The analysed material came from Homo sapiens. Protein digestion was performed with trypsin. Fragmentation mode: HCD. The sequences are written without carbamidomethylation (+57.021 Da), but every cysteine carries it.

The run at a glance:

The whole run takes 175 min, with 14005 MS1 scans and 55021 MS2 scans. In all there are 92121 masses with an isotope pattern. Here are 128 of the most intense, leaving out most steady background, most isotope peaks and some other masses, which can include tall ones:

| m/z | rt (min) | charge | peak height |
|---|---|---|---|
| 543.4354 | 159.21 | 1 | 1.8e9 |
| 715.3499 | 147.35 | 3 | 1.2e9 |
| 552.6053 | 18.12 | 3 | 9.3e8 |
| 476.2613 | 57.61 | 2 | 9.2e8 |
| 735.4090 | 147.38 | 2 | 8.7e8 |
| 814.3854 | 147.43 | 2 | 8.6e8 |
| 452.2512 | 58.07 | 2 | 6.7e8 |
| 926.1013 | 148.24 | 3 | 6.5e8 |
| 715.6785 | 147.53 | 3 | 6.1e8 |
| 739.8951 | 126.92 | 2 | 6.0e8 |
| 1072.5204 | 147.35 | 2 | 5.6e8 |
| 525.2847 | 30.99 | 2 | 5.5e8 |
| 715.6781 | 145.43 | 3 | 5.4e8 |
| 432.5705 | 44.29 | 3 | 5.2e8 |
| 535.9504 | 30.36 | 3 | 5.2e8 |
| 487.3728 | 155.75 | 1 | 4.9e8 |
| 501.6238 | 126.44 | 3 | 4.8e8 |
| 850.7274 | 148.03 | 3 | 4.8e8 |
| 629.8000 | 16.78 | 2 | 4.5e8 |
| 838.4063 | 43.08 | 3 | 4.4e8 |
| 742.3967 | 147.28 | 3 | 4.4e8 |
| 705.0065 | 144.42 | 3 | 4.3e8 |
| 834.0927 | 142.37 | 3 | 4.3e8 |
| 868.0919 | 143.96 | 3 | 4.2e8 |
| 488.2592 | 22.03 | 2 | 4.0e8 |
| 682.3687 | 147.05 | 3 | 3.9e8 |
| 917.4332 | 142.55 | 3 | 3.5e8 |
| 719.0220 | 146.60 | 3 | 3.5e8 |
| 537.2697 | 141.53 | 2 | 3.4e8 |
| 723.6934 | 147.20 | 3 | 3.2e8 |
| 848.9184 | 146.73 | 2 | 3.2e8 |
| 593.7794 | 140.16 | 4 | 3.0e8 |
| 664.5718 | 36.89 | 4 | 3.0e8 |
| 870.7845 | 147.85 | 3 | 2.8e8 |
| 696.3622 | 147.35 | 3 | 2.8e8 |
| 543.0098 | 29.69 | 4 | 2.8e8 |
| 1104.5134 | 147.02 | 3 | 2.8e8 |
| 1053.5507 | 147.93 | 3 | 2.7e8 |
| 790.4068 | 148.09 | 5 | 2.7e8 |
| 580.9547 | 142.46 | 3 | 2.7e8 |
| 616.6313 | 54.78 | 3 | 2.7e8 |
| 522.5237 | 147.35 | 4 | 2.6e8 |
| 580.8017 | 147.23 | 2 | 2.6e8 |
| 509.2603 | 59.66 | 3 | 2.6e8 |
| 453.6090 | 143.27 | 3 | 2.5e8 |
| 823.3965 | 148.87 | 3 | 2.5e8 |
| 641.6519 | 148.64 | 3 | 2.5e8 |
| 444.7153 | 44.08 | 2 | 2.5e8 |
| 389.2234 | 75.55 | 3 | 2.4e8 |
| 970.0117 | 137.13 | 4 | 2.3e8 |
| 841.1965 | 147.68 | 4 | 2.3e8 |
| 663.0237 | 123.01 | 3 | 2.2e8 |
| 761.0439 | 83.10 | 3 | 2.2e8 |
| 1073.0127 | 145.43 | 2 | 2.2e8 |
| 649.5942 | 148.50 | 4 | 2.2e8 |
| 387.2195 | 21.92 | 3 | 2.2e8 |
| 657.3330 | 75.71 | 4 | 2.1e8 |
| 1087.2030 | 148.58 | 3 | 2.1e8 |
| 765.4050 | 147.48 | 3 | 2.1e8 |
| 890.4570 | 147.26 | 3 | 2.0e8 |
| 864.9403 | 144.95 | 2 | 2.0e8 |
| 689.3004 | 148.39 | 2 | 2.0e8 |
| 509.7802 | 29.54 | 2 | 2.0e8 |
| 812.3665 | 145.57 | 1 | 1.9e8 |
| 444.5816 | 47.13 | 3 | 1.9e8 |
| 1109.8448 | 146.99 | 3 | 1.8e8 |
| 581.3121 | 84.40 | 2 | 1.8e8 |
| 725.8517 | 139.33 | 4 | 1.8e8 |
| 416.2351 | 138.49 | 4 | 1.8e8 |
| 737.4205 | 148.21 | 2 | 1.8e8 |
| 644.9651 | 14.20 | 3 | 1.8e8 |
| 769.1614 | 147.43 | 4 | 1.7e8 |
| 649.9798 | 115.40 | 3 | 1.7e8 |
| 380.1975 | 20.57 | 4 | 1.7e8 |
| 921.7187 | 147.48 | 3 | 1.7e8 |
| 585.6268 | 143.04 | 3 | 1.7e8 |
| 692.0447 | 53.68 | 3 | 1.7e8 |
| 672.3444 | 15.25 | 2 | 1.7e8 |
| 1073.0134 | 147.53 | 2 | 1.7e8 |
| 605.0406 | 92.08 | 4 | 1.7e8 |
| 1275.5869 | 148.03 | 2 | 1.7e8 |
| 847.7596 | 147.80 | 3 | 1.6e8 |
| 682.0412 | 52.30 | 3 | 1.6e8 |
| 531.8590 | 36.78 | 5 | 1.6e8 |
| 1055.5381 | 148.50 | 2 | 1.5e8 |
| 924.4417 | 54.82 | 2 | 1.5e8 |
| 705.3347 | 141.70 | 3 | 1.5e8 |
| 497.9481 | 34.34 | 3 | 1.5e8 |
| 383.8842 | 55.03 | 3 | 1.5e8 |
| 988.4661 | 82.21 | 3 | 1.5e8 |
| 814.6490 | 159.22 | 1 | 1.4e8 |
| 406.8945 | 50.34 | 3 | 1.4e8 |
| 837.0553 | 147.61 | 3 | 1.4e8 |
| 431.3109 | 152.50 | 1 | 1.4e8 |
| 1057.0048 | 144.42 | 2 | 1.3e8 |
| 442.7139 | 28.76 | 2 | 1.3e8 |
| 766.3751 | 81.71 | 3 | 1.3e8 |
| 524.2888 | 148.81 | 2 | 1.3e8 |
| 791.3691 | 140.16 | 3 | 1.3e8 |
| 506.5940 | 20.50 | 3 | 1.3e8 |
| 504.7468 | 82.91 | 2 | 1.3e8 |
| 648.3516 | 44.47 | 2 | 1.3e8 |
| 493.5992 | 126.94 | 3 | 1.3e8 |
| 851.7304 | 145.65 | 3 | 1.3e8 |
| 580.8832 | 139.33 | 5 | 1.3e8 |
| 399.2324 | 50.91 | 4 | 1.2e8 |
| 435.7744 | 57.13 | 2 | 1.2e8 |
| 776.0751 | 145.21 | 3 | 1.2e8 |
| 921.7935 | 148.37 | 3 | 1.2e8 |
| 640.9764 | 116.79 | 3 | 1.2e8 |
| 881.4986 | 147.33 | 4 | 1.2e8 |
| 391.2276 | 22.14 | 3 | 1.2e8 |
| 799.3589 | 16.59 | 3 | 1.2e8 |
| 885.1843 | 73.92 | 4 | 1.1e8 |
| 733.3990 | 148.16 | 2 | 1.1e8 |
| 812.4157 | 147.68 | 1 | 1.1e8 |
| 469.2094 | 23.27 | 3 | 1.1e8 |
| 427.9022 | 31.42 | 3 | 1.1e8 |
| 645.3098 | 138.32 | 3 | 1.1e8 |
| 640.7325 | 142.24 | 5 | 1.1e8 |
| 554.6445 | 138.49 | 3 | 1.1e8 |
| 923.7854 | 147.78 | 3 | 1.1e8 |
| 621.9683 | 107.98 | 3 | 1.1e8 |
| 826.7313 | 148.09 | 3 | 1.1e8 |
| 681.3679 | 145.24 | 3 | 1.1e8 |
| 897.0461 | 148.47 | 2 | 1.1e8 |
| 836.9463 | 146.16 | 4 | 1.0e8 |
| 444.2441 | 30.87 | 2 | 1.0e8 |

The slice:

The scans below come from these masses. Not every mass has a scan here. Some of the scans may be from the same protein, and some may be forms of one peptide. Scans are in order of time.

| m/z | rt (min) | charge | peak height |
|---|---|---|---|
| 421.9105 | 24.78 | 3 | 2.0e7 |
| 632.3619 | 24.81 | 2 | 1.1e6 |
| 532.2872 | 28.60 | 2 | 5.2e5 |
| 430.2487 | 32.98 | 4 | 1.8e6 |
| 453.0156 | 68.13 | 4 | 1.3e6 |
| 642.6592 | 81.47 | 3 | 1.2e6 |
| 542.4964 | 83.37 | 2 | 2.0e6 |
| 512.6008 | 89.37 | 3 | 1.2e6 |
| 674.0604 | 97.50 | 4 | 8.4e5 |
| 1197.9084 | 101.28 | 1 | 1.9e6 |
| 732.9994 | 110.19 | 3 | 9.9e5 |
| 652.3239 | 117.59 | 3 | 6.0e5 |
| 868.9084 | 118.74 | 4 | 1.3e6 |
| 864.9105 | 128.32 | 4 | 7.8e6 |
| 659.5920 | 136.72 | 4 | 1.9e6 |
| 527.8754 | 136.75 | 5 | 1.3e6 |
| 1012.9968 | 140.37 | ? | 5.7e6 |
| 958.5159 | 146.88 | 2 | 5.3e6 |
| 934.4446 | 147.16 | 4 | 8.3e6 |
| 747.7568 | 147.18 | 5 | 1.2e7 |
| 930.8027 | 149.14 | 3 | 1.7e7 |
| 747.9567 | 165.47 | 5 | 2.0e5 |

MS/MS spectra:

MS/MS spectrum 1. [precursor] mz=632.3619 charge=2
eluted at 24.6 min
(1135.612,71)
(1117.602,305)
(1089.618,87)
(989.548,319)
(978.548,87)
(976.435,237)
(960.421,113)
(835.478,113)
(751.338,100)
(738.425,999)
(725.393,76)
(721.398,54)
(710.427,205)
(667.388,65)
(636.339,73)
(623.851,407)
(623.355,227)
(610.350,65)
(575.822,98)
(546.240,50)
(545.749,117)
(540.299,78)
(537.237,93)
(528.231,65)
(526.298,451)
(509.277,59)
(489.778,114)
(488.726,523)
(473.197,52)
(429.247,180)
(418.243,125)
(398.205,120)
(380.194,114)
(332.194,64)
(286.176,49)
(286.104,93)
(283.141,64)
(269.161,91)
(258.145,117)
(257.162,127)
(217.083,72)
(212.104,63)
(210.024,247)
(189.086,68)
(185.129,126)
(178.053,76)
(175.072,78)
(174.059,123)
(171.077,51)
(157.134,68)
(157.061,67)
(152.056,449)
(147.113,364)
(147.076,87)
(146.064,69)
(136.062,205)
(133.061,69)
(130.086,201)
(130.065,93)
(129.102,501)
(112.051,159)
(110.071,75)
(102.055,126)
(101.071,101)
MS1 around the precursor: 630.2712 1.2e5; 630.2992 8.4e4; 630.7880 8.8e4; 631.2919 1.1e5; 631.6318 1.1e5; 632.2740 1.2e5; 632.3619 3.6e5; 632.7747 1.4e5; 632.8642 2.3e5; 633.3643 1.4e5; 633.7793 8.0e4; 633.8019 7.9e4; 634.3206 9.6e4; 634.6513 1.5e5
Peak assignments: 147.11 y1 +K, 332.19 y3 +GQ, 429.25 y4 +P, 526.30 y5 +P, 725.39 y8 +GAA, 978.55 y10 +PR, 489.78 y10++, 540.30 y11++ +T, 575.82 y12++ +A, 185.13 b2 +IA, 286.18 b3 +T, 667.39 b7, 738.43 b8 +A, 835.48 b9 +P, 418.24 b9++, 989.55 b11 +PG, 1117.60 b12 +Q, 129.10 y1-H2O, 130.09 y1-NH3, 257.16 y2-H2O, 258.15 y2-NH3, 721.40 b8-NH3, 157.13 a2, 710.43 a8, 1089.62 a12, 623.36 prec-H2O++, 623.85 prec-NH3++, 283.14 int. PGQ, 380.19 int. PPGQ, 101.07 immonium Q
Proposed sequence: IATPRGAAPPGQK - 0.99
Protein: Microtubule-associated protein tau (MAPT, P10636)

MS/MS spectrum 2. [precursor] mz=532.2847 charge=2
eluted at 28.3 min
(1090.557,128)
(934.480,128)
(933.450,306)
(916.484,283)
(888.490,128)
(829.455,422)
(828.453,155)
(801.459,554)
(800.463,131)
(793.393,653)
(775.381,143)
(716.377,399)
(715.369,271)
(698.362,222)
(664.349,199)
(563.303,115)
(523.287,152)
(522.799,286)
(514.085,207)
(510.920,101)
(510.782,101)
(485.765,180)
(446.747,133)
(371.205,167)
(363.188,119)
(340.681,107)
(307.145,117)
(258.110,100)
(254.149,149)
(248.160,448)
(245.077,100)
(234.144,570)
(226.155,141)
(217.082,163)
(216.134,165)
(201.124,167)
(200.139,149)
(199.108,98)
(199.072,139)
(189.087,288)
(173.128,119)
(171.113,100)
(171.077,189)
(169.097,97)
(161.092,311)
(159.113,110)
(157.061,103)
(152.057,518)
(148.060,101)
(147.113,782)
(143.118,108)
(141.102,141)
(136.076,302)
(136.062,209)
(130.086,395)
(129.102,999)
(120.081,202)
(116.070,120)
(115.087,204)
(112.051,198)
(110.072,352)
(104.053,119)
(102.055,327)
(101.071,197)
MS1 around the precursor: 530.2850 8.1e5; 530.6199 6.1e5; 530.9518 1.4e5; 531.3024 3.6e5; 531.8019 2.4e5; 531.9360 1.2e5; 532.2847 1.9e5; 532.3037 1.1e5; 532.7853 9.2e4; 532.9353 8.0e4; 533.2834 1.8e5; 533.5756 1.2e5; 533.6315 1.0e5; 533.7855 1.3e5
Peak assignments: no assignments
Proposed sequence: no reliable match

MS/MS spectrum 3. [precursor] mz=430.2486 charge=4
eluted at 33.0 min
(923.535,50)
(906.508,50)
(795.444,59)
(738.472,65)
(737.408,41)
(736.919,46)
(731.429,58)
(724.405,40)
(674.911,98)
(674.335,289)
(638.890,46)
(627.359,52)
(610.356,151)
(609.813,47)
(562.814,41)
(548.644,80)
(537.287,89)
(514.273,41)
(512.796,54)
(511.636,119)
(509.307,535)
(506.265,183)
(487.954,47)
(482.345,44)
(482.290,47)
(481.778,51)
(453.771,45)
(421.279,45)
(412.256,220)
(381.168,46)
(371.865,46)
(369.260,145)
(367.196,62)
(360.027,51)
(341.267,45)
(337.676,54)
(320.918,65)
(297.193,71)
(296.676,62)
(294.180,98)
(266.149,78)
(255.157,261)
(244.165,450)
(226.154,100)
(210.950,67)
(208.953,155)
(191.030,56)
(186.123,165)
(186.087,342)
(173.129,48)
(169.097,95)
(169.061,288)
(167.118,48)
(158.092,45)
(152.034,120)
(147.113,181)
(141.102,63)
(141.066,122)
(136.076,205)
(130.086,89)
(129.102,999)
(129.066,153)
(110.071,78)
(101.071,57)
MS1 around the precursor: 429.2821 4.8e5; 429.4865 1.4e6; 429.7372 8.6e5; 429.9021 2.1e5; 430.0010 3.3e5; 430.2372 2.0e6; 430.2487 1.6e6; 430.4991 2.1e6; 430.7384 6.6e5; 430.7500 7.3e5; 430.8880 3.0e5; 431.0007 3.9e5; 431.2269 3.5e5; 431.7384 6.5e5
Peak assignments: 147.11 y1 +K, 244.17 y2 +P, 412.26 y4 +PA, 509.31 y5 +P, 255.16 y5++, 610.36 y6 +T, 453.77 y9++ +PAK, 638.89 y12++ +TRI, 731.43 y14++ +NA, 487.95 y14+++, 511.64 y15+++ +A, 186.09 b2 +GQ, 129.10 y1-H2O, 130.09 y1-NH3, 226.15 y2-H2O, 297.19 y3-H2O, 296.68 y6-H2O++, 169.06 b2-NH3, 158.09 a2, 266.15 int. PPA, 367.20 int. TPPA, 101.07 immonium Q
Proposed sequence: GQANATRIPAKTPPAPK - 0.99
Protein: Microtubule-associated protein tau (MAPT, P10636)

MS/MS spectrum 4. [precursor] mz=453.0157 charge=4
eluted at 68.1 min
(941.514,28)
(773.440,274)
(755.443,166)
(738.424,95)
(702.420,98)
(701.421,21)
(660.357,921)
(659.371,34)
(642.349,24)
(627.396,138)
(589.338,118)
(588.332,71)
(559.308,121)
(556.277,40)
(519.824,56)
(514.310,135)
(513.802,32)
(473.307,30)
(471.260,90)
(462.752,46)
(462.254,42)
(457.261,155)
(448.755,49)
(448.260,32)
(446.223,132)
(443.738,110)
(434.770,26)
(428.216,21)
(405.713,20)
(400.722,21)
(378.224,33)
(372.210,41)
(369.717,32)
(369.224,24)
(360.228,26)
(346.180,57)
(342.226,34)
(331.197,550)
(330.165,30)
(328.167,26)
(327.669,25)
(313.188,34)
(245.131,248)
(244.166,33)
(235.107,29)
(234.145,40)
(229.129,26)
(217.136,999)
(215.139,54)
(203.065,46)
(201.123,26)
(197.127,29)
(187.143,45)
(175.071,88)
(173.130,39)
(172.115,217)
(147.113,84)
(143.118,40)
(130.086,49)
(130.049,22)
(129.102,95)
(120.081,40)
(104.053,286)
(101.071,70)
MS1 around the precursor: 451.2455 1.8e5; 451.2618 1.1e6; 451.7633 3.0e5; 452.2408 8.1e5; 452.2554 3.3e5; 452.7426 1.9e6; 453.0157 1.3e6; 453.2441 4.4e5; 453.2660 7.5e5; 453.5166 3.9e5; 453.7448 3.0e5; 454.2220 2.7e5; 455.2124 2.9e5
Peak assignments: 147.11 y1 +K, 244.17 y2 +P, 514.31 y4 +NR, 627.40 y5 +L, 755.44 y6 +Q, 378.22 y6++, 434.77 y7++ +I, 519.82 y9++ +GL, 342.23 b3 +RGK, 229.13 b4++ +N[+0.9840], 941.51 b9, 471.26 b9++, 129.10 y1-H2O, 130.09 y1-NH3, 738.42 y6-NH3, 369.72 y6-NH3++, 327.67 b6-H2O++, 328.17 b6-NH3++, 405.71 b8-H2O++, 462.25 b9-H2O++, 462.75 b9-NH3++, 448.76 prec-NH3++++, 101.07 immonium Q
Proposed sequence: RGKN[+0.9840]NTVGLIQLNRPK - 0.80; else RGKNN[+0.9840]TVGLIQLNRPK - 0.15
The fragments leave the site open.
Protein: Enoyl-CoA hydratase, mitochondrial (ECHS1, P30084)

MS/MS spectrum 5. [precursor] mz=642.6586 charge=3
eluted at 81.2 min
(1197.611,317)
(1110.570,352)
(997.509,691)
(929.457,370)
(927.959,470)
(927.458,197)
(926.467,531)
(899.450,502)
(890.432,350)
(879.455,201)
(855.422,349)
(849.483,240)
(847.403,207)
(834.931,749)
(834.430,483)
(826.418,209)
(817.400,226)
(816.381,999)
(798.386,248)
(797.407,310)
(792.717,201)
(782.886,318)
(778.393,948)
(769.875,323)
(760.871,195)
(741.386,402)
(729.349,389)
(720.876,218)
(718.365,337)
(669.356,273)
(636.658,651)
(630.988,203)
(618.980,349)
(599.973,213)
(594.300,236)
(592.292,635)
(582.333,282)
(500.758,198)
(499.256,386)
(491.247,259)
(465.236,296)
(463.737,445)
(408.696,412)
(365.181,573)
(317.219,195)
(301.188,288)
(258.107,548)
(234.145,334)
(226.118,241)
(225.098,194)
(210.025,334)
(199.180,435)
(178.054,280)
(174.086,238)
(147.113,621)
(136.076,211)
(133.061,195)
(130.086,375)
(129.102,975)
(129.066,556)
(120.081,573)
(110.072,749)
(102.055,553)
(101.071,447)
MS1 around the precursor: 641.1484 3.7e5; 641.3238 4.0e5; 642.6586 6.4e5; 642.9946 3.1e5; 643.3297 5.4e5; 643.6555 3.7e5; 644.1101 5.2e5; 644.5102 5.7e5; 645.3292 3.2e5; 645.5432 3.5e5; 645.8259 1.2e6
Peak assignments: 147.11 y1 +K, 234.15 y2 +S, 491.25 y4 +EQ, 592.29 y5 +T, 729.35 y6 +H, 365.18 y6++, 816.38 y7 +S, 408.70 y7++, 929.46 y8 +L, 465.24 y8++, 500.76 y9++ +A, 778.39 y14++, 834.93 y15++ +L, 899.45 y16++ +E, 599.97 y16+++, 927.96 y17++ +G, 618.98 y17+++, 129.07 b2 +AG, 258.11 b3 +E, 669.36 b7, 926.47 b9 +QE, 463.74 b9++, 997.51 b10 +A, 499.26 b10++, 1110.57 b11 +L, 1197.61 b12 +S, 718.37 b14++ +HT, 782.89 b15++ +E, 890.43 b17++ +QS, 129.10 y1-H2O, 130.09 y1-NH3, 769.88 y14-NH3++, 826.42 y15-NH3++, 101.07 a2, 636.66 prec-H2O+++, 225.10 int. SH, 102.06 immonium E, 110.07 immonium H
Proposed sequence: AGELARAQEALSHTEQSK - 0.99
Protein: Huntingtin-interacting protein 1-related protein (HIP1R, O75146)

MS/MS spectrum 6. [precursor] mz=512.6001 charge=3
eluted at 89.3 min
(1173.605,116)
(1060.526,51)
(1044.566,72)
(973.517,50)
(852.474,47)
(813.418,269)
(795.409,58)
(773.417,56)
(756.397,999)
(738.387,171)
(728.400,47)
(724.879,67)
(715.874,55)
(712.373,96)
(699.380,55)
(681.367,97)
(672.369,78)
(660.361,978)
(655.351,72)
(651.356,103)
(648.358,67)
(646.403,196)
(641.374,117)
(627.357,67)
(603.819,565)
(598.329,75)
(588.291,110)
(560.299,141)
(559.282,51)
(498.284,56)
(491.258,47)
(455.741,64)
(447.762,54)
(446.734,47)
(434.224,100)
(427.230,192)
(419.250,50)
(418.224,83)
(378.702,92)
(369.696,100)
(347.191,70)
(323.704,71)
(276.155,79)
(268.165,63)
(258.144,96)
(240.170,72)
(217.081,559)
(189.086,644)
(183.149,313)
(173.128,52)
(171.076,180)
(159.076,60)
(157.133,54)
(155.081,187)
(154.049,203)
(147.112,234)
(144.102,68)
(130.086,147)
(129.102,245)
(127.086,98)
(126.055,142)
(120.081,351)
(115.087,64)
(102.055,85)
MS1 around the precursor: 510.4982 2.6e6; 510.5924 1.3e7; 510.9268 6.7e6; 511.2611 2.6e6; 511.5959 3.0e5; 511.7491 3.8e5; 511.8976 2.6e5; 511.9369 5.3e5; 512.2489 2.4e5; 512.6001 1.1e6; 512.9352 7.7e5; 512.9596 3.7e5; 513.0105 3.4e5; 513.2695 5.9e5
Peak assignments: 147.11 y1 +K, 276.16 y2 +E, 347.19 y3 +A, 434.22 y4 +S, 648.36 y6 +TL, 560.30 y10++, 603.82 y11++ +S, 660.36 y12++ +L, 724.88 y13++ +E, 217.08 b2 +SE, 773.42 b7, 129.10 y1-H2O, 130.09 y1-NH3, 258.14 y2-H2O, 651.36 y12-H2O++, 715.87 y13-H2O++, 189.09 a2, 159.08 int. SA, 102.06 immonium E
Proposed sequence: SELSSRLDTLSAEK - 0.99
Protein: Huntingtin-interacting protein 1-related protein (HIP1R, O75146)

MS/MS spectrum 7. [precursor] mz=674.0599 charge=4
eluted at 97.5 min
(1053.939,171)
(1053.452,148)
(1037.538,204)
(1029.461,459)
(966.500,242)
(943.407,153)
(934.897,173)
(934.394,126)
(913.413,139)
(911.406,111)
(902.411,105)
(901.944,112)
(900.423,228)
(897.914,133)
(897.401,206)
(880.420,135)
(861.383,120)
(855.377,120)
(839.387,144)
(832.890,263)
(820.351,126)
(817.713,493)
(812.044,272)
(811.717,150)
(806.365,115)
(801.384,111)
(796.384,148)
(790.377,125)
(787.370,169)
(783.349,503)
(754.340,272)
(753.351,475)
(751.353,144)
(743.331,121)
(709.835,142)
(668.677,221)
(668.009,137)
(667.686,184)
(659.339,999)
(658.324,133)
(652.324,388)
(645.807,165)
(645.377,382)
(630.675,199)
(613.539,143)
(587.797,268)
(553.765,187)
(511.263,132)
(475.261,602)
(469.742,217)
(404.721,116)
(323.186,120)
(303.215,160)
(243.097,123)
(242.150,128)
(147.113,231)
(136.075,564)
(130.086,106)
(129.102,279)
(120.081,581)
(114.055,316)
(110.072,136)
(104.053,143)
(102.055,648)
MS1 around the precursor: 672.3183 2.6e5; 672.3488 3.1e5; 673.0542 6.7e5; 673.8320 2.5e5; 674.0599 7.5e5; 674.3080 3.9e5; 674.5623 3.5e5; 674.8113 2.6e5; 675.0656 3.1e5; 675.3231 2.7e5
Peak assignments: 147.11 y1 +K, 303.22 y2 +R, 475.26 y4 +GD, 645.38 y6 +GL, 323.19 y6++, 404.72 y7++ +Y, 966.50 y9 +GT, 1037.54 y10 +A, 587.80 y11++ +H, 709.84 y13++ +ED, 783.35 y14++ +M[+15.9949], 832.89 y15++ +V, 897.40 y16++ +E, 817.71 y21+++, 613.54 y21++++, 114.06 b1 +[+42.0106]-A, 243.10 b2 +E, 753.35 b6, 900.42 b7 +F, 1029.46 b8 +E, 943.41 b16++, 1053.45 b18++ +YG, 129.10 y1-H2O, 130.09 y1-NH3, 751.35 y14-CH4SO++, 820.35 b13-NH3++, 855.38 b14-H2O++, 934.39 b16-H2O++, 934.90 b16-NH3++, 511.26 int. EPRQ, 787.37 int. PRQEFE, 102.06 immonium E, 104.05 immonium M, 110.07 immonium H, 120.08 immonium F, 136.08 immonium Y
Proposed sequence: [+42.0106]-AEPRQEFEVM[+15.9949]EDHAGTYGLGDRK - 0.99
Protein: Microtubule-associated protein tau (MAPT, P10636)

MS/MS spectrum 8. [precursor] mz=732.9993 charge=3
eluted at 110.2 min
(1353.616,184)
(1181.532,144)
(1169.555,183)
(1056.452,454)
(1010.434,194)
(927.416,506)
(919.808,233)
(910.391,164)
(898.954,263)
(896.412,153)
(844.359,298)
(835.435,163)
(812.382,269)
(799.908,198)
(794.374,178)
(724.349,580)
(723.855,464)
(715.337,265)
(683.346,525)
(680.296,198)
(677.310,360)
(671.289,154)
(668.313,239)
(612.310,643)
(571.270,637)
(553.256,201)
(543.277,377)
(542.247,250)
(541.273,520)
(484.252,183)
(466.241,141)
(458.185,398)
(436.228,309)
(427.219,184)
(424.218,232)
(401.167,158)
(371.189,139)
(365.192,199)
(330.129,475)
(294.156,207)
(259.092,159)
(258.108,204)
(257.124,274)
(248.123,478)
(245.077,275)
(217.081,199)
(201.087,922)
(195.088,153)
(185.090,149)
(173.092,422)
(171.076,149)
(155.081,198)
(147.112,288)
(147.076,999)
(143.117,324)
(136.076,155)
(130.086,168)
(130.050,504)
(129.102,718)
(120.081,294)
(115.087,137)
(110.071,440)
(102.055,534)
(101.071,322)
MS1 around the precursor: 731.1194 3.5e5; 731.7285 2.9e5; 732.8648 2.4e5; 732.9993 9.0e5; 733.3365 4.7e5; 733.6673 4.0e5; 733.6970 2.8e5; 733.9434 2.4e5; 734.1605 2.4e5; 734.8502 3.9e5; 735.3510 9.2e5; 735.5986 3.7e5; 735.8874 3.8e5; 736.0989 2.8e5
Peak assignments: 147.08 y1 +Q, 248.12 y2 +T, 484.25 y4 +HV, 541.27 y5 +G, 612.31 y6 +A, 683.35 y7 +A, 812.38 y8 +E, 927.42 y9 +D, 1056.45 y10 +E, 1169.56 y11 +L, 1353.62 y13 +PS, 677.31 y13++, 201.09 b2 +AE, 330.13 b3 +E, 401.17 b4 +A, 458.19 b5 +G, 571.27 b6 +I, 844.36 b9 +GDT, 130.05 y1-NH3, 466.24 y4-H2O, 794.37 y8-H2O, 910.39 y9-NH3, 668.31 y13-H2O++, 553.26 b6-H2O, 1010.43 b11-H2O, 173.09 a2, 543.28 a6, 185.09 int. PS, 195.09 int. GH, 217.08 int. DT, 245.08 int. ED, 258.11 int. EAG, 259.09 int. EE, 294.16 int. GHV, 365.19 int. AGHV, 371.19 int. EAGI, 427.22 int. PSLE, 542.25 int. PSLED, 671.29 int. PSLEDE, 101.07 immonium Q, 102.06 immonium E, 110.07 immonium H
Proposed sequence: AEEAGIGDTPSLEDEAAGHVTQ - 0.99
Protein: Microtubule-associated protein tau (MAPT, P10636)

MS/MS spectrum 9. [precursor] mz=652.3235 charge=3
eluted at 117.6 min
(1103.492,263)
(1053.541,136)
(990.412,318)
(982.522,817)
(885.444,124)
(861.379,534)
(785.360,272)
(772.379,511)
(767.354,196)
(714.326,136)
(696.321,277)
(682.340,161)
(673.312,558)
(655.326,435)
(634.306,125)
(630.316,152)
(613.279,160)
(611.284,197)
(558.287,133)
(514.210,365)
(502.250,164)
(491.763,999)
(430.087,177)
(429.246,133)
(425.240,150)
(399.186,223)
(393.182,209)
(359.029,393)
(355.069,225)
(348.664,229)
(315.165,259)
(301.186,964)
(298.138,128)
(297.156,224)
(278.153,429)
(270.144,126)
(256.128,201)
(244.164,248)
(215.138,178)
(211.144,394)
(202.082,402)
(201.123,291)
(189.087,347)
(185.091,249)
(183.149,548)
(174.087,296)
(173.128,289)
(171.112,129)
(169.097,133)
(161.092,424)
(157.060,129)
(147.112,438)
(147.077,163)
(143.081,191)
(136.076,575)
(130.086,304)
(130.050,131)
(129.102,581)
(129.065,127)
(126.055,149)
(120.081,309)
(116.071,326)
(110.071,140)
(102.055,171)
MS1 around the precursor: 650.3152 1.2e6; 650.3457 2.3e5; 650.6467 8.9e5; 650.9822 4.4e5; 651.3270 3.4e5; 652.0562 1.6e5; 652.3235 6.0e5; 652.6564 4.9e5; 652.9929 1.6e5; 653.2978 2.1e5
Peak assignments: 147.11 y1 +K, 301.19 y3 +PG, 429.25 y5 +GA, 558.29 y6 +E, 673.31 y7 +D, 772.38 y8 +V, 982.52 y10 +PL, 491.76 y10++, 1053.54 y11 +A, 189.09 b2 +ST, 129.10 y1-H2O, 130.09 y1-NH3, 161.09 a2, 270.14 int. PTA, 399.19 int. PTAE, 425.24 int. PLVD, 514.21 int. PTAED, 613.28 int. PTAEDV, 102.06 immonium E
Proposed sequence: STPTAEDVTAPLVDEGAPGK - 0.90
Protein: Microtubule-associated protein tau (MAPT, P10636)

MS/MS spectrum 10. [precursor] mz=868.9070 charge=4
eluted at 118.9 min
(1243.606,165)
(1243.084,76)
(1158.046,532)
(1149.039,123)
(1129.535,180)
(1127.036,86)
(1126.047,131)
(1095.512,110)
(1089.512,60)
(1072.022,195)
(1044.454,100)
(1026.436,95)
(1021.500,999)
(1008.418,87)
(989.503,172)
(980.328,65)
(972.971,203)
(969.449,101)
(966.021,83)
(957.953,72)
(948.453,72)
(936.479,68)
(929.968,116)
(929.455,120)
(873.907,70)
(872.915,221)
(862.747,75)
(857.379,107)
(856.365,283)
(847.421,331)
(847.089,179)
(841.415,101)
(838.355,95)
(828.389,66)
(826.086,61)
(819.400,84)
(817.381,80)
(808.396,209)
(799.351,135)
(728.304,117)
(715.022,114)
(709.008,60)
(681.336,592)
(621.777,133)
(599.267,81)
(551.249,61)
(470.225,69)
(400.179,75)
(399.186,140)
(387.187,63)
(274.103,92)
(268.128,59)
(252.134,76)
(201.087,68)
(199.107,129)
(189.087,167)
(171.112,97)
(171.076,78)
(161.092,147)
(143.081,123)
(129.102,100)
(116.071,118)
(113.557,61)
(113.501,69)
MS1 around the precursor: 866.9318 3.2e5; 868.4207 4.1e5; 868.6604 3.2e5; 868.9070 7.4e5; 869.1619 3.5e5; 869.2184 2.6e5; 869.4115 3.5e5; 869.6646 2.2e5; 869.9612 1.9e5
Peak assignments: 936.48 y8, 808.40 y15++, 872.92 y16++ +E, 929.46 y17++ +L, 972.97 y18++ +S, 1021.50 y19++ +P, 681.34 y19+++, 1072.02 y20++ +T, 715.02 y20+++, 1129.54 y21++ +D, 1158.05 y22++ +G, 1243.08 y24++ +GI, 189.09 b2 +ST, 387.19 b4 +PT, 1044.45 b11, 129.10 y1-H2O, 989.50 y19-CH4SO++, 1126.05 y22-CH4SO++, 1149.04 y22-H2O++, 171.08 b2-H2O, 268.13 b3-H2O, 1026.44 b11-H2O, 161.09 a2, 143.08 int. AA, 171.11 int. GI, 199.11 int. TP, 201.09 int. AE, 274.10 int. GDT, 399.19 int. PTAE, 470.23 int. PTAEA, 599.27 int. PTAEAE
Proposed sequence: STPTAEAEEAGIGDTPSLEDEAAGHVTQARM[+15.9949]VSK as its M+1 isotope - 0.90
Protein: a variant or close relative of Microtubule-associated protein tau (MAPT, P10636)

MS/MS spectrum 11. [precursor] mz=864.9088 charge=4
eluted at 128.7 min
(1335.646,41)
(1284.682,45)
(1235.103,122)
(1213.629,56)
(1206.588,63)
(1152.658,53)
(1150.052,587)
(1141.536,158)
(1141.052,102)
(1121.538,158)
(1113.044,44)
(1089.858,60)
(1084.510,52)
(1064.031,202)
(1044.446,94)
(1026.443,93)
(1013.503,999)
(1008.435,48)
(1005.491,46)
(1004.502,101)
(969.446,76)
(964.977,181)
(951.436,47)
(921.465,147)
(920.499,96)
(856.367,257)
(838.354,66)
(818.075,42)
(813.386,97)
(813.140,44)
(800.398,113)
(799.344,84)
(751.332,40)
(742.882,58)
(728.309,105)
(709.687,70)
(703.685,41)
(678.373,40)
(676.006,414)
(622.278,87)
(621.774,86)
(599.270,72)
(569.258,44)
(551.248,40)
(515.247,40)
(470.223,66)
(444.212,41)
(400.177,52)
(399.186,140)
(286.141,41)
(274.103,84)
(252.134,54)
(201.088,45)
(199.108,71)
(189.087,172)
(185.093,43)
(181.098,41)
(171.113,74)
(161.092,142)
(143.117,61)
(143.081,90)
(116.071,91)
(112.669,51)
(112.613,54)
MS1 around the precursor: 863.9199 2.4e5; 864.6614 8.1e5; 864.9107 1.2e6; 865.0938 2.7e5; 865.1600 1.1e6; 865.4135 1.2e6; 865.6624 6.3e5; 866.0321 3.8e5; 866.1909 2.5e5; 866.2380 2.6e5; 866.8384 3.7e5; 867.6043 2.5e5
Peak assignments: 920.50 y8, 1213.63 y11 +GHV, 1284.68 y12 +A, 678.37 y13++ +A, 742.88 y14++ +E, 800.40 y15++ +D, 921.47 y17++ +LE, 964.98 y18++ +S, 1013.50 y19++ +P, 676.01 y19+++, 1064.03 y20++ +T, 709.69 y20+++, 1121.54 y21++ +D, 1150.05 y22++ +G, 1206.59 y23++ +I, 1235.10 y24++ +G, 1089.86 y32+++, 189.09 b2 +ST, 286.14 b3 +P, 1044.45 b11, 1004.50 y19-H2O++, 1141.05 y22-H2O++, 1141.54 y22-NH3++, 569.26 b6-H2O, 1026.44 b11-H2O, 161.09 a2, 143.08 int. AA, 143.12 int. GI-CO, 171.11 int. GI, 181.10 int. TP-H2O, 185.09 int. PS, 199.11 int. TP, 201.09 int. AE, 274.10 int. GDT, 399.19 int. PTAE, 470.22 int. PTAEA, 599.27 int. PTAEAE
Proposed sequence: STPTAEAEEAGIGDTPSLEDEAAGHVTQARMVSK as its M+1 isotope - 0.90
Protein: a variant or close relative of Microtubule-associated protein tau (MAPT, P10636)

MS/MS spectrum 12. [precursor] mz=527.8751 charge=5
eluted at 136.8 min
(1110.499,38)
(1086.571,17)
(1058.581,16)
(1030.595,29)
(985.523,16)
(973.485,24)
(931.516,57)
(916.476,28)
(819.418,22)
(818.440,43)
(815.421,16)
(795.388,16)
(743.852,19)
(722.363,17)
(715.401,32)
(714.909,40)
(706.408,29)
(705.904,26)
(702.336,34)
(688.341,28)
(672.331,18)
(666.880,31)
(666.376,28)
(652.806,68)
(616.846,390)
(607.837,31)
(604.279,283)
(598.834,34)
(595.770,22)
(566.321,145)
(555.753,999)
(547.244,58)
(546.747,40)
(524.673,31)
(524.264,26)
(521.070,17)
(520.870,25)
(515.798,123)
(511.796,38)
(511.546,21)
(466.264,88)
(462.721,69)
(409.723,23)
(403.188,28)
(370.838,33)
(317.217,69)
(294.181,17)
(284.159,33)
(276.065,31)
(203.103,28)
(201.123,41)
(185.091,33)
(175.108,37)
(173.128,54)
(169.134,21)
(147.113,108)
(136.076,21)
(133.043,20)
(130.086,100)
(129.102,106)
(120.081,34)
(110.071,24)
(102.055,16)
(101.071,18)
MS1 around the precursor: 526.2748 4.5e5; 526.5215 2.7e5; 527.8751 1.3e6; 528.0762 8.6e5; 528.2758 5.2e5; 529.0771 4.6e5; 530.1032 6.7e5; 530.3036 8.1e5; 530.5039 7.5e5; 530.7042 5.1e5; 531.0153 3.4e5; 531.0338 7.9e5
Peak assignments: 147.11 y1 +K, 317.22 y3 +GL, 818.44 y7, 409.72 y7++, 931.52 y8 +L, 466.26 y8++, 1030.60 y9 +V, 515.80 y9++, 566.32 y10++ +T, 616.85 y11++ +T, 666.38 y12++ +V, 714.91 y13++ +P, 276.07 b2 +CD, 795.39 b6, 462.72 b7++ +E, 1110.50 b9 +EG, 555.75 b9++, 370.84 b9+++, 604.28 b10++ +P, 403.19 b10+++, 652.81 b11++ +P, 702.34 b12++ +V, 129.10 y1-H2O, 130.09 y1-NH3, 607.84 y11-H2O++, 705.90 y13-H2O++, 546.75 b9-H2O++, 547.24 b9-NH3++, 595.77 b10-NH3++, 743.85 b13-H2O++, 133.04 a1, 173.13 int. VT-CO, 175.11 int. TT-CO, 185.09 int. TT-H2O, 201.12 int. VT, 203.10 int. TT, 294.18 int. PPV, 102.06 immonium E, 110.07 immonium H, 666.88 y12++ M+1, 706.41 y13-H2O++ M+1
Proposed sequence: CDLHRLEEGPPVTTVLTREDGLK - 0.99
Protein: Pyruvate dehydrogenase E1 component subunit alpha, somatic form, mitochondrial (PDHA1, P08559)

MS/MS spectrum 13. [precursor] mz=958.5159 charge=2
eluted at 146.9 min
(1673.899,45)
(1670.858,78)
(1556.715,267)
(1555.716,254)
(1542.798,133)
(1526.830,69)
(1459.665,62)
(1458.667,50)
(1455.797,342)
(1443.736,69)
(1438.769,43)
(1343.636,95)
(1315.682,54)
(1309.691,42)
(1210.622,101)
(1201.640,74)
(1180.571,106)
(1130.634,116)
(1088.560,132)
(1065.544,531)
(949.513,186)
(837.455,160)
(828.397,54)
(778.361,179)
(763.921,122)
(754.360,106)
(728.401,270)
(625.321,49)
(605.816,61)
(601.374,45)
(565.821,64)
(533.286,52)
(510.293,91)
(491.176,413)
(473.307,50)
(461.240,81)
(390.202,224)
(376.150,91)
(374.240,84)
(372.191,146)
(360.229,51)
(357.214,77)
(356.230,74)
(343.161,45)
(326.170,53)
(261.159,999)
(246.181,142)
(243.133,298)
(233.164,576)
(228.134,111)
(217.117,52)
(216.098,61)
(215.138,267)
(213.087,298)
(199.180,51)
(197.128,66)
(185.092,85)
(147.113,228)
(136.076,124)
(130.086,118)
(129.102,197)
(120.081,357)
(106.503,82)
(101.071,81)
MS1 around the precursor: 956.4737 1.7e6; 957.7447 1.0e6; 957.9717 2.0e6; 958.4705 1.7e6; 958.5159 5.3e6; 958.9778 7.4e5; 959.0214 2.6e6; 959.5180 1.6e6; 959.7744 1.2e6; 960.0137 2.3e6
Peak assignments: 147.11 y1 +K, 246.18 y2 +V, 374.24 y3 +Q, 473.31 y4 +V, 1130.63 y10, 565.82 y10++, 1455.80 y13 +PLD, 728.40 y13++, 1526.83 y14 +A, 763.92 y14++, 1673.90 y15 +F, 837.46 y15++, 243.13 b2 +EI, 390.20 b3 +F, 461.24 b4 +A, 1443.74 b13, 1542.80 b14 +V, 1670.86 b15 +Q, 129.10 y1-H2O, 130.09 y1-NH3, 356.23 y3-H2O, 357.21 y3-NH3, 1438.77 y13-NH3, 372.19 b3-H2O, 215.14 a2, 949.51 prec-H2O++, 228.13 int. GAV, 326.17 int. PLD, 101.07 immonium Q, 120.08 immonium F
Proposed sequence: EIFAPLDERMLGAVQVK - 0.99
Protein: Syntaxin-binding protein 6 (STXBP6, Q8NFX7)

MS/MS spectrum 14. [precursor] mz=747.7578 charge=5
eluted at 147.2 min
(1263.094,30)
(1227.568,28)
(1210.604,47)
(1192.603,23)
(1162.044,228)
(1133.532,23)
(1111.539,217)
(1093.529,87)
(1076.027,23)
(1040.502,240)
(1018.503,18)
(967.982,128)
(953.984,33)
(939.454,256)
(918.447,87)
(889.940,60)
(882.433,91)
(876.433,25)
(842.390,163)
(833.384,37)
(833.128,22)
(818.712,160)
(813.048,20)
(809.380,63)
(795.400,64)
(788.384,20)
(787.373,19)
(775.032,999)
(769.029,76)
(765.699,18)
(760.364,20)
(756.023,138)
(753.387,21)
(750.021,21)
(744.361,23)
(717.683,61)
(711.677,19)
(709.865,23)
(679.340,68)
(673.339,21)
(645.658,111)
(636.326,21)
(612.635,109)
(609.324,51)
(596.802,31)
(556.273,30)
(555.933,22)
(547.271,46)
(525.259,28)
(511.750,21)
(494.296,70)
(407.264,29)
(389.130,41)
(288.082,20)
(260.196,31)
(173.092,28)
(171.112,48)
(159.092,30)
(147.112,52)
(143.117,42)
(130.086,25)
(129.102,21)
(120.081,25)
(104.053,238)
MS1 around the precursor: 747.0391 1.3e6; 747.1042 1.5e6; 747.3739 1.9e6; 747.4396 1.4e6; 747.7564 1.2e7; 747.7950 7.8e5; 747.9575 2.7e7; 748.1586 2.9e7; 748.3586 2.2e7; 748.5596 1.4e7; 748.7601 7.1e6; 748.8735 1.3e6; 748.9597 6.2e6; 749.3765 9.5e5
Peak assignments: 147.11 y1 +K, 260.20 y2 +L, 407.26 y3 +F, 494.30 y4 +S, 609.32 y5 +D, 795.40 y6 +W, 882.43 y7 +S, 939.45 y8 +G, 1040.50 y9 +T, 1111.54 y10 +A, 556.27 y10++, 1210.60 y11 +V, 1093.53 y31+++, 525.26 b11++, 709.87 b14++ +NRV, 753.39 b15++ +S, 555.93 b16+++ +C, 889.94 b17++ +L, 918.45 b18++ +G, 612.64 b18+++, 967.98 b19++ +V, 645.66 b19+++, 1018.50 b20++ +T, 679.34 b20+++, 1076.03 b21++ +D, 717.68 b21+++, 1133.53 b22++ +D, 756.02 b22+++, 1162.04 b23++ +G, 775.03 b23+++, 1227.57 b24++ +M, 818.71 b24+++, 842.39 b25+++ +A, 129.10 y1-H2O, 130.09 y1-NH3, 511.75 y9-H2O++, 547.27 y10-H2O++, 1192.60 y11-H2O, 596.80 y11-H2O++, 143.12 int. LG-CO, 171.11 int. LG, 173.09 int. AT, 288.08 int. DDG, 389.13 int. TDDG, 104.05 immonium M, 120.08 immonium F, 159.09 immonium W
Proposed sequence: GDRAGVLAGHDNRVSCLGVTDDGMAVATGSWDSFLK - 0.99
Protein: Guanine nucleotide-binding protein G(I)/G(S)/G(T) subunit beta-2 (GNB2, P62879)

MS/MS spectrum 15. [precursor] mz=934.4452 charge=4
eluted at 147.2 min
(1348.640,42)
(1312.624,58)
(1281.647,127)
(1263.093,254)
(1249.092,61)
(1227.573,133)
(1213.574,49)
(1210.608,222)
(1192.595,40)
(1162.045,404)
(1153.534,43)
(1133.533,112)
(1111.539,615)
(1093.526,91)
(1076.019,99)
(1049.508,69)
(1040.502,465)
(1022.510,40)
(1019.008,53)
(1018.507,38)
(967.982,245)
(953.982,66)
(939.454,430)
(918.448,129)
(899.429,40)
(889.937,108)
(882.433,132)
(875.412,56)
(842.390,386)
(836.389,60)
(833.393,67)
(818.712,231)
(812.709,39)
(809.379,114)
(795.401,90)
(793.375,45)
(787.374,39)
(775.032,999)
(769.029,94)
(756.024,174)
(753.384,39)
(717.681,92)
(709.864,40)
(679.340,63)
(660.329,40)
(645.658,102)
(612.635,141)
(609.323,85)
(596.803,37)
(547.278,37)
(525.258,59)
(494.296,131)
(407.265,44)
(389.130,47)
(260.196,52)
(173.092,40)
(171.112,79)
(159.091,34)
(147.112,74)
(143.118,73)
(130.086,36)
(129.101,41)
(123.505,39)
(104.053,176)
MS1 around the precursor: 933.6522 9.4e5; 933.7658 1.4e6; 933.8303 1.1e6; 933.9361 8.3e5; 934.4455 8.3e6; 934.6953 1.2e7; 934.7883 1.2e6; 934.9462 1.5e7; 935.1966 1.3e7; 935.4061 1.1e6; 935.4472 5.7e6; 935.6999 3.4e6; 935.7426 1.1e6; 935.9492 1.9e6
The same neutral mass as scan 14, in a different charge state and at about the same time. Recurring here: that scan's y5, y6, y7, y8, y9, y10, y11 and y31+++.
Peak assignments: 147.11 y1 +K, 260.20 y2 +L, 407.27 y3 +F, 494.30 y4 +S, 609.32 y5 +D, 795.40 y6 +W, 882.43 y7 +S, 939.45 y8 +G, 1040.50 y9 +T, 1111.54 y10 +A, 1210.61 y11 +V, 1281.65 y12 +A, 1093.53 y31+++, 1049.51 b11, 525.26 b11++, 660.33 b13++ +NR, 709.86 b14++ +V, 753.38 b15++ +S, 833.39 b16++ +C, 889.94 b17++ +L, 918.45 b18++ +G, 612.64 b18+++, 967.98 b19++ +V, 645.66 b19+++, 1018.51 b20++ +T, 679.34 b20+++, 1076.02 b21++ +D, 717.68 b21+++, 1133.53 b22++ +D, 756.02 b22+++, 1162.05 b23++ +G, 775.03 b23+++, 1227.57 b24++ +M, 818.71 b24+++, 1263.09 b25++ +A, 842.39 b25+++, 1312.62 b26++ +V, 875.41 b26+++, 129.10 y1-H2O, 130.09 y1-NH3, 1192.60 y11-H2O, 596.80 y11-H2O++, 1153.53 b23-NH3++, 143.12 int. LG-CO, 171.11 int. LG, 173.09 int. AT, 389.13 int. TDDG, 104.05 immonium M, 159.09 immonium W, 1019.01 b20++ M+1
Proposed sequence: GDRAGVLAGHDNRVSCLGVTDDGMAVATGSWDSFLK - 0.99
Protein: Guanine nucleotide-binding protein G(I)/G(S)/G(T) subunit beta-2 (GNB2, P62879)

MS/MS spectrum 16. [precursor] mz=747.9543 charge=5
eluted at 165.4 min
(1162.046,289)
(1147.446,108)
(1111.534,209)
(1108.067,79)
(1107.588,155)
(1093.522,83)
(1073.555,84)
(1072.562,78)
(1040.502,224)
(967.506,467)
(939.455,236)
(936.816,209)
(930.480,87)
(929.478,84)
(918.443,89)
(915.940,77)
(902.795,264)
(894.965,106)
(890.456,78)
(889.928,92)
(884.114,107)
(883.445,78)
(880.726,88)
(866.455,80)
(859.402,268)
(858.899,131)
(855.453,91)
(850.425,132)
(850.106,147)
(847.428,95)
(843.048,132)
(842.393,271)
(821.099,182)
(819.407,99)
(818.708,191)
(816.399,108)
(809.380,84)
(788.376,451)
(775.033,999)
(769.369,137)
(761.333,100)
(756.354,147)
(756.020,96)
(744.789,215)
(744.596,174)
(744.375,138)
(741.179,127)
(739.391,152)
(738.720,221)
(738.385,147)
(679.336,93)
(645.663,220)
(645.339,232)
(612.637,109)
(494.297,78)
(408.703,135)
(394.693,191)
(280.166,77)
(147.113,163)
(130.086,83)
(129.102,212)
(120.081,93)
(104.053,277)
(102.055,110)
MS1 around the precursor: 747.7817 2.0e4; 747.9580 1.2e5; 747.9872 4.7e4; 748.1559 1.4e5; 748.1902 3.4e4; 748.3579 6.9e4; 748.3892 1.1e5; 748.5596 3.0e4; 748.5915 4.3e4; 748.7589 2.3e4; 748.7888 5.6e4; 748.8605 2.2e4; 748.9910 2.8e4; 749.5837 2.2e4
Peak assignments: 147.11 y1 +K, 494.30 y4 +SFL, 939.46 y8, 1040.50 y9 +T, 1111.53 y10 +A, 1093.52 y31+++, 889.93 b17++, 918.44 b18++ +G, 612.64 b18+++, 645.66 b19+++ +V, 679.34 b20+++ +T, 756.02 b22+++ +DD, 1162.05 b23++ +G, 775.03 b23+++, 818.71 b24+++ +M, 842.39 b25+++ +A, 129.10 y1-H2O, 130.09 y1-NH3, 744.38 b15-H2O++, 104.05 immonium M, 120.08 immonium F, 756.35 b22+++ M+1
Proposed sequence: GDRAGVLAGHDNRVSCLGVTDDGMAVATGSWDSFLK as its M+1 isotope - 0.35; else anything else - 0.65
Protein: Guanine nucleotide-binding protein G(I)/G(S)/G(T) subunit beta-2 (GNB2, P62879), if the peptide is right

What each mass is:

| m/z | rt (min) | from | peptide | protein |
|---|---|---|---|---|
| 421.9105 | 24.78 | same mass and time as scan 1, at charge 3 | IATPRGAAPPGQK | MAPT |
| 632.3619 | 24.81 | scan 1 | IATPRGAAPPGQK | MAPT |
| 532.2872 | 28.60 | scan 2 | no label | - |
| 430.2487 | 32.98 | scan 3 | GQANATRIPAKTPPAPK | MAPT |
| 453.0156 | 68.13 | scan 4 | RGKN[+0.9840]NTVGLIQLNRPK (site uncertain) | ECHS1 |
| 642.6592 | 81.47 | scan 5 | AGELARAQEALSHTEQSK | HIP1R |
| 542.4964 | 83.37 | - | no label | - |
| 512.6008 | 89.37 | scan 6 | SELSSRLDTLSAEK | HIP1R |
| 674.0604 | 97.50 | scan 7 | [+42.0106]-AEPRQEFEVM[+15.9949]EDHAGTYGLGDRK | MAPT |
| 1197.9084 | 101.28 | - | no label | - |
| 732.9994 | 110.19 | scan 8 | AEEAGIGDTPSLEDEAAGHVTQ | MAPT |
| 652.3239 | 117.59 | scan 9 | STPTAEDVTAPLVDEGAPGK | MAPT |
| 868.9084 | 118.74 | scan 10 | STPTAEAEEAGIGDTPSLEDEAAGHVTQARM[+15.9949]VSK as its M+1 isotope | a variant or close relative of MAPT |
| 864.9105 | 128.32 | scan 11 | STPTAEAEEAGIGDTPSLEDEAAGHVTQARMVSK as its M+1 isotope | a variant or close relative of MAPT |
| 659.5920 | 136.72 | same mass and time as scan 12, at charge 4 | CDLHRLEEGPPVTTVLTREDGLK | PDHA1 |
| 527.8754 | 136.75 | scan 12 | CDLHRLEEGPPVTTVLTREDGLK | PDHA1 |
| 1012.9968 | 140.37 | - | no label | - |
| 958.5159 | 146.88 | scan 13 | EIFAPLDERMLGAVQVK | STXBP6 |
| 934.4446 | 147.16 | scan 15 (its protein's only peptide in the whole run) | GDRAGVLAGHDNRVSCLGVTDDGMAVATGSWDSFLK | GNB2 (rests on one peptide) |
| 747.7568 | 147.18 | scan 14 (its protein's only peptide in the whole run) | GDRAGVLAGHDNRVSCLGVTDDGMAVATGSWDSFLK | GNB2 (rests on one peptide) |
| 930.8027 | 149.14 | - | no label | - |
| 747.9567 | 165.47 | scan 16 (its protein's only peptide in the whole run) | GDRAGVLAGHDNRVSCLGVTDDGMAVATGSWDSFLK as its M+1 isotope (only a guess) | GNB2, if the peptide is right (rests on one peptide) |

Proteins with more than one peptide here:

- Scans 1, 3, 7, 8, 9, 10 and 11: 6 peptides of Microtubule-associated protein tau (MAPT, P10636) or of its close relatives.
- Scans 5 and 6: 2 peptides of Huntingtin-interacting protein 1-related protein (HIP1R, O75146). These scans cover residues 525-556 of its 1068 residues.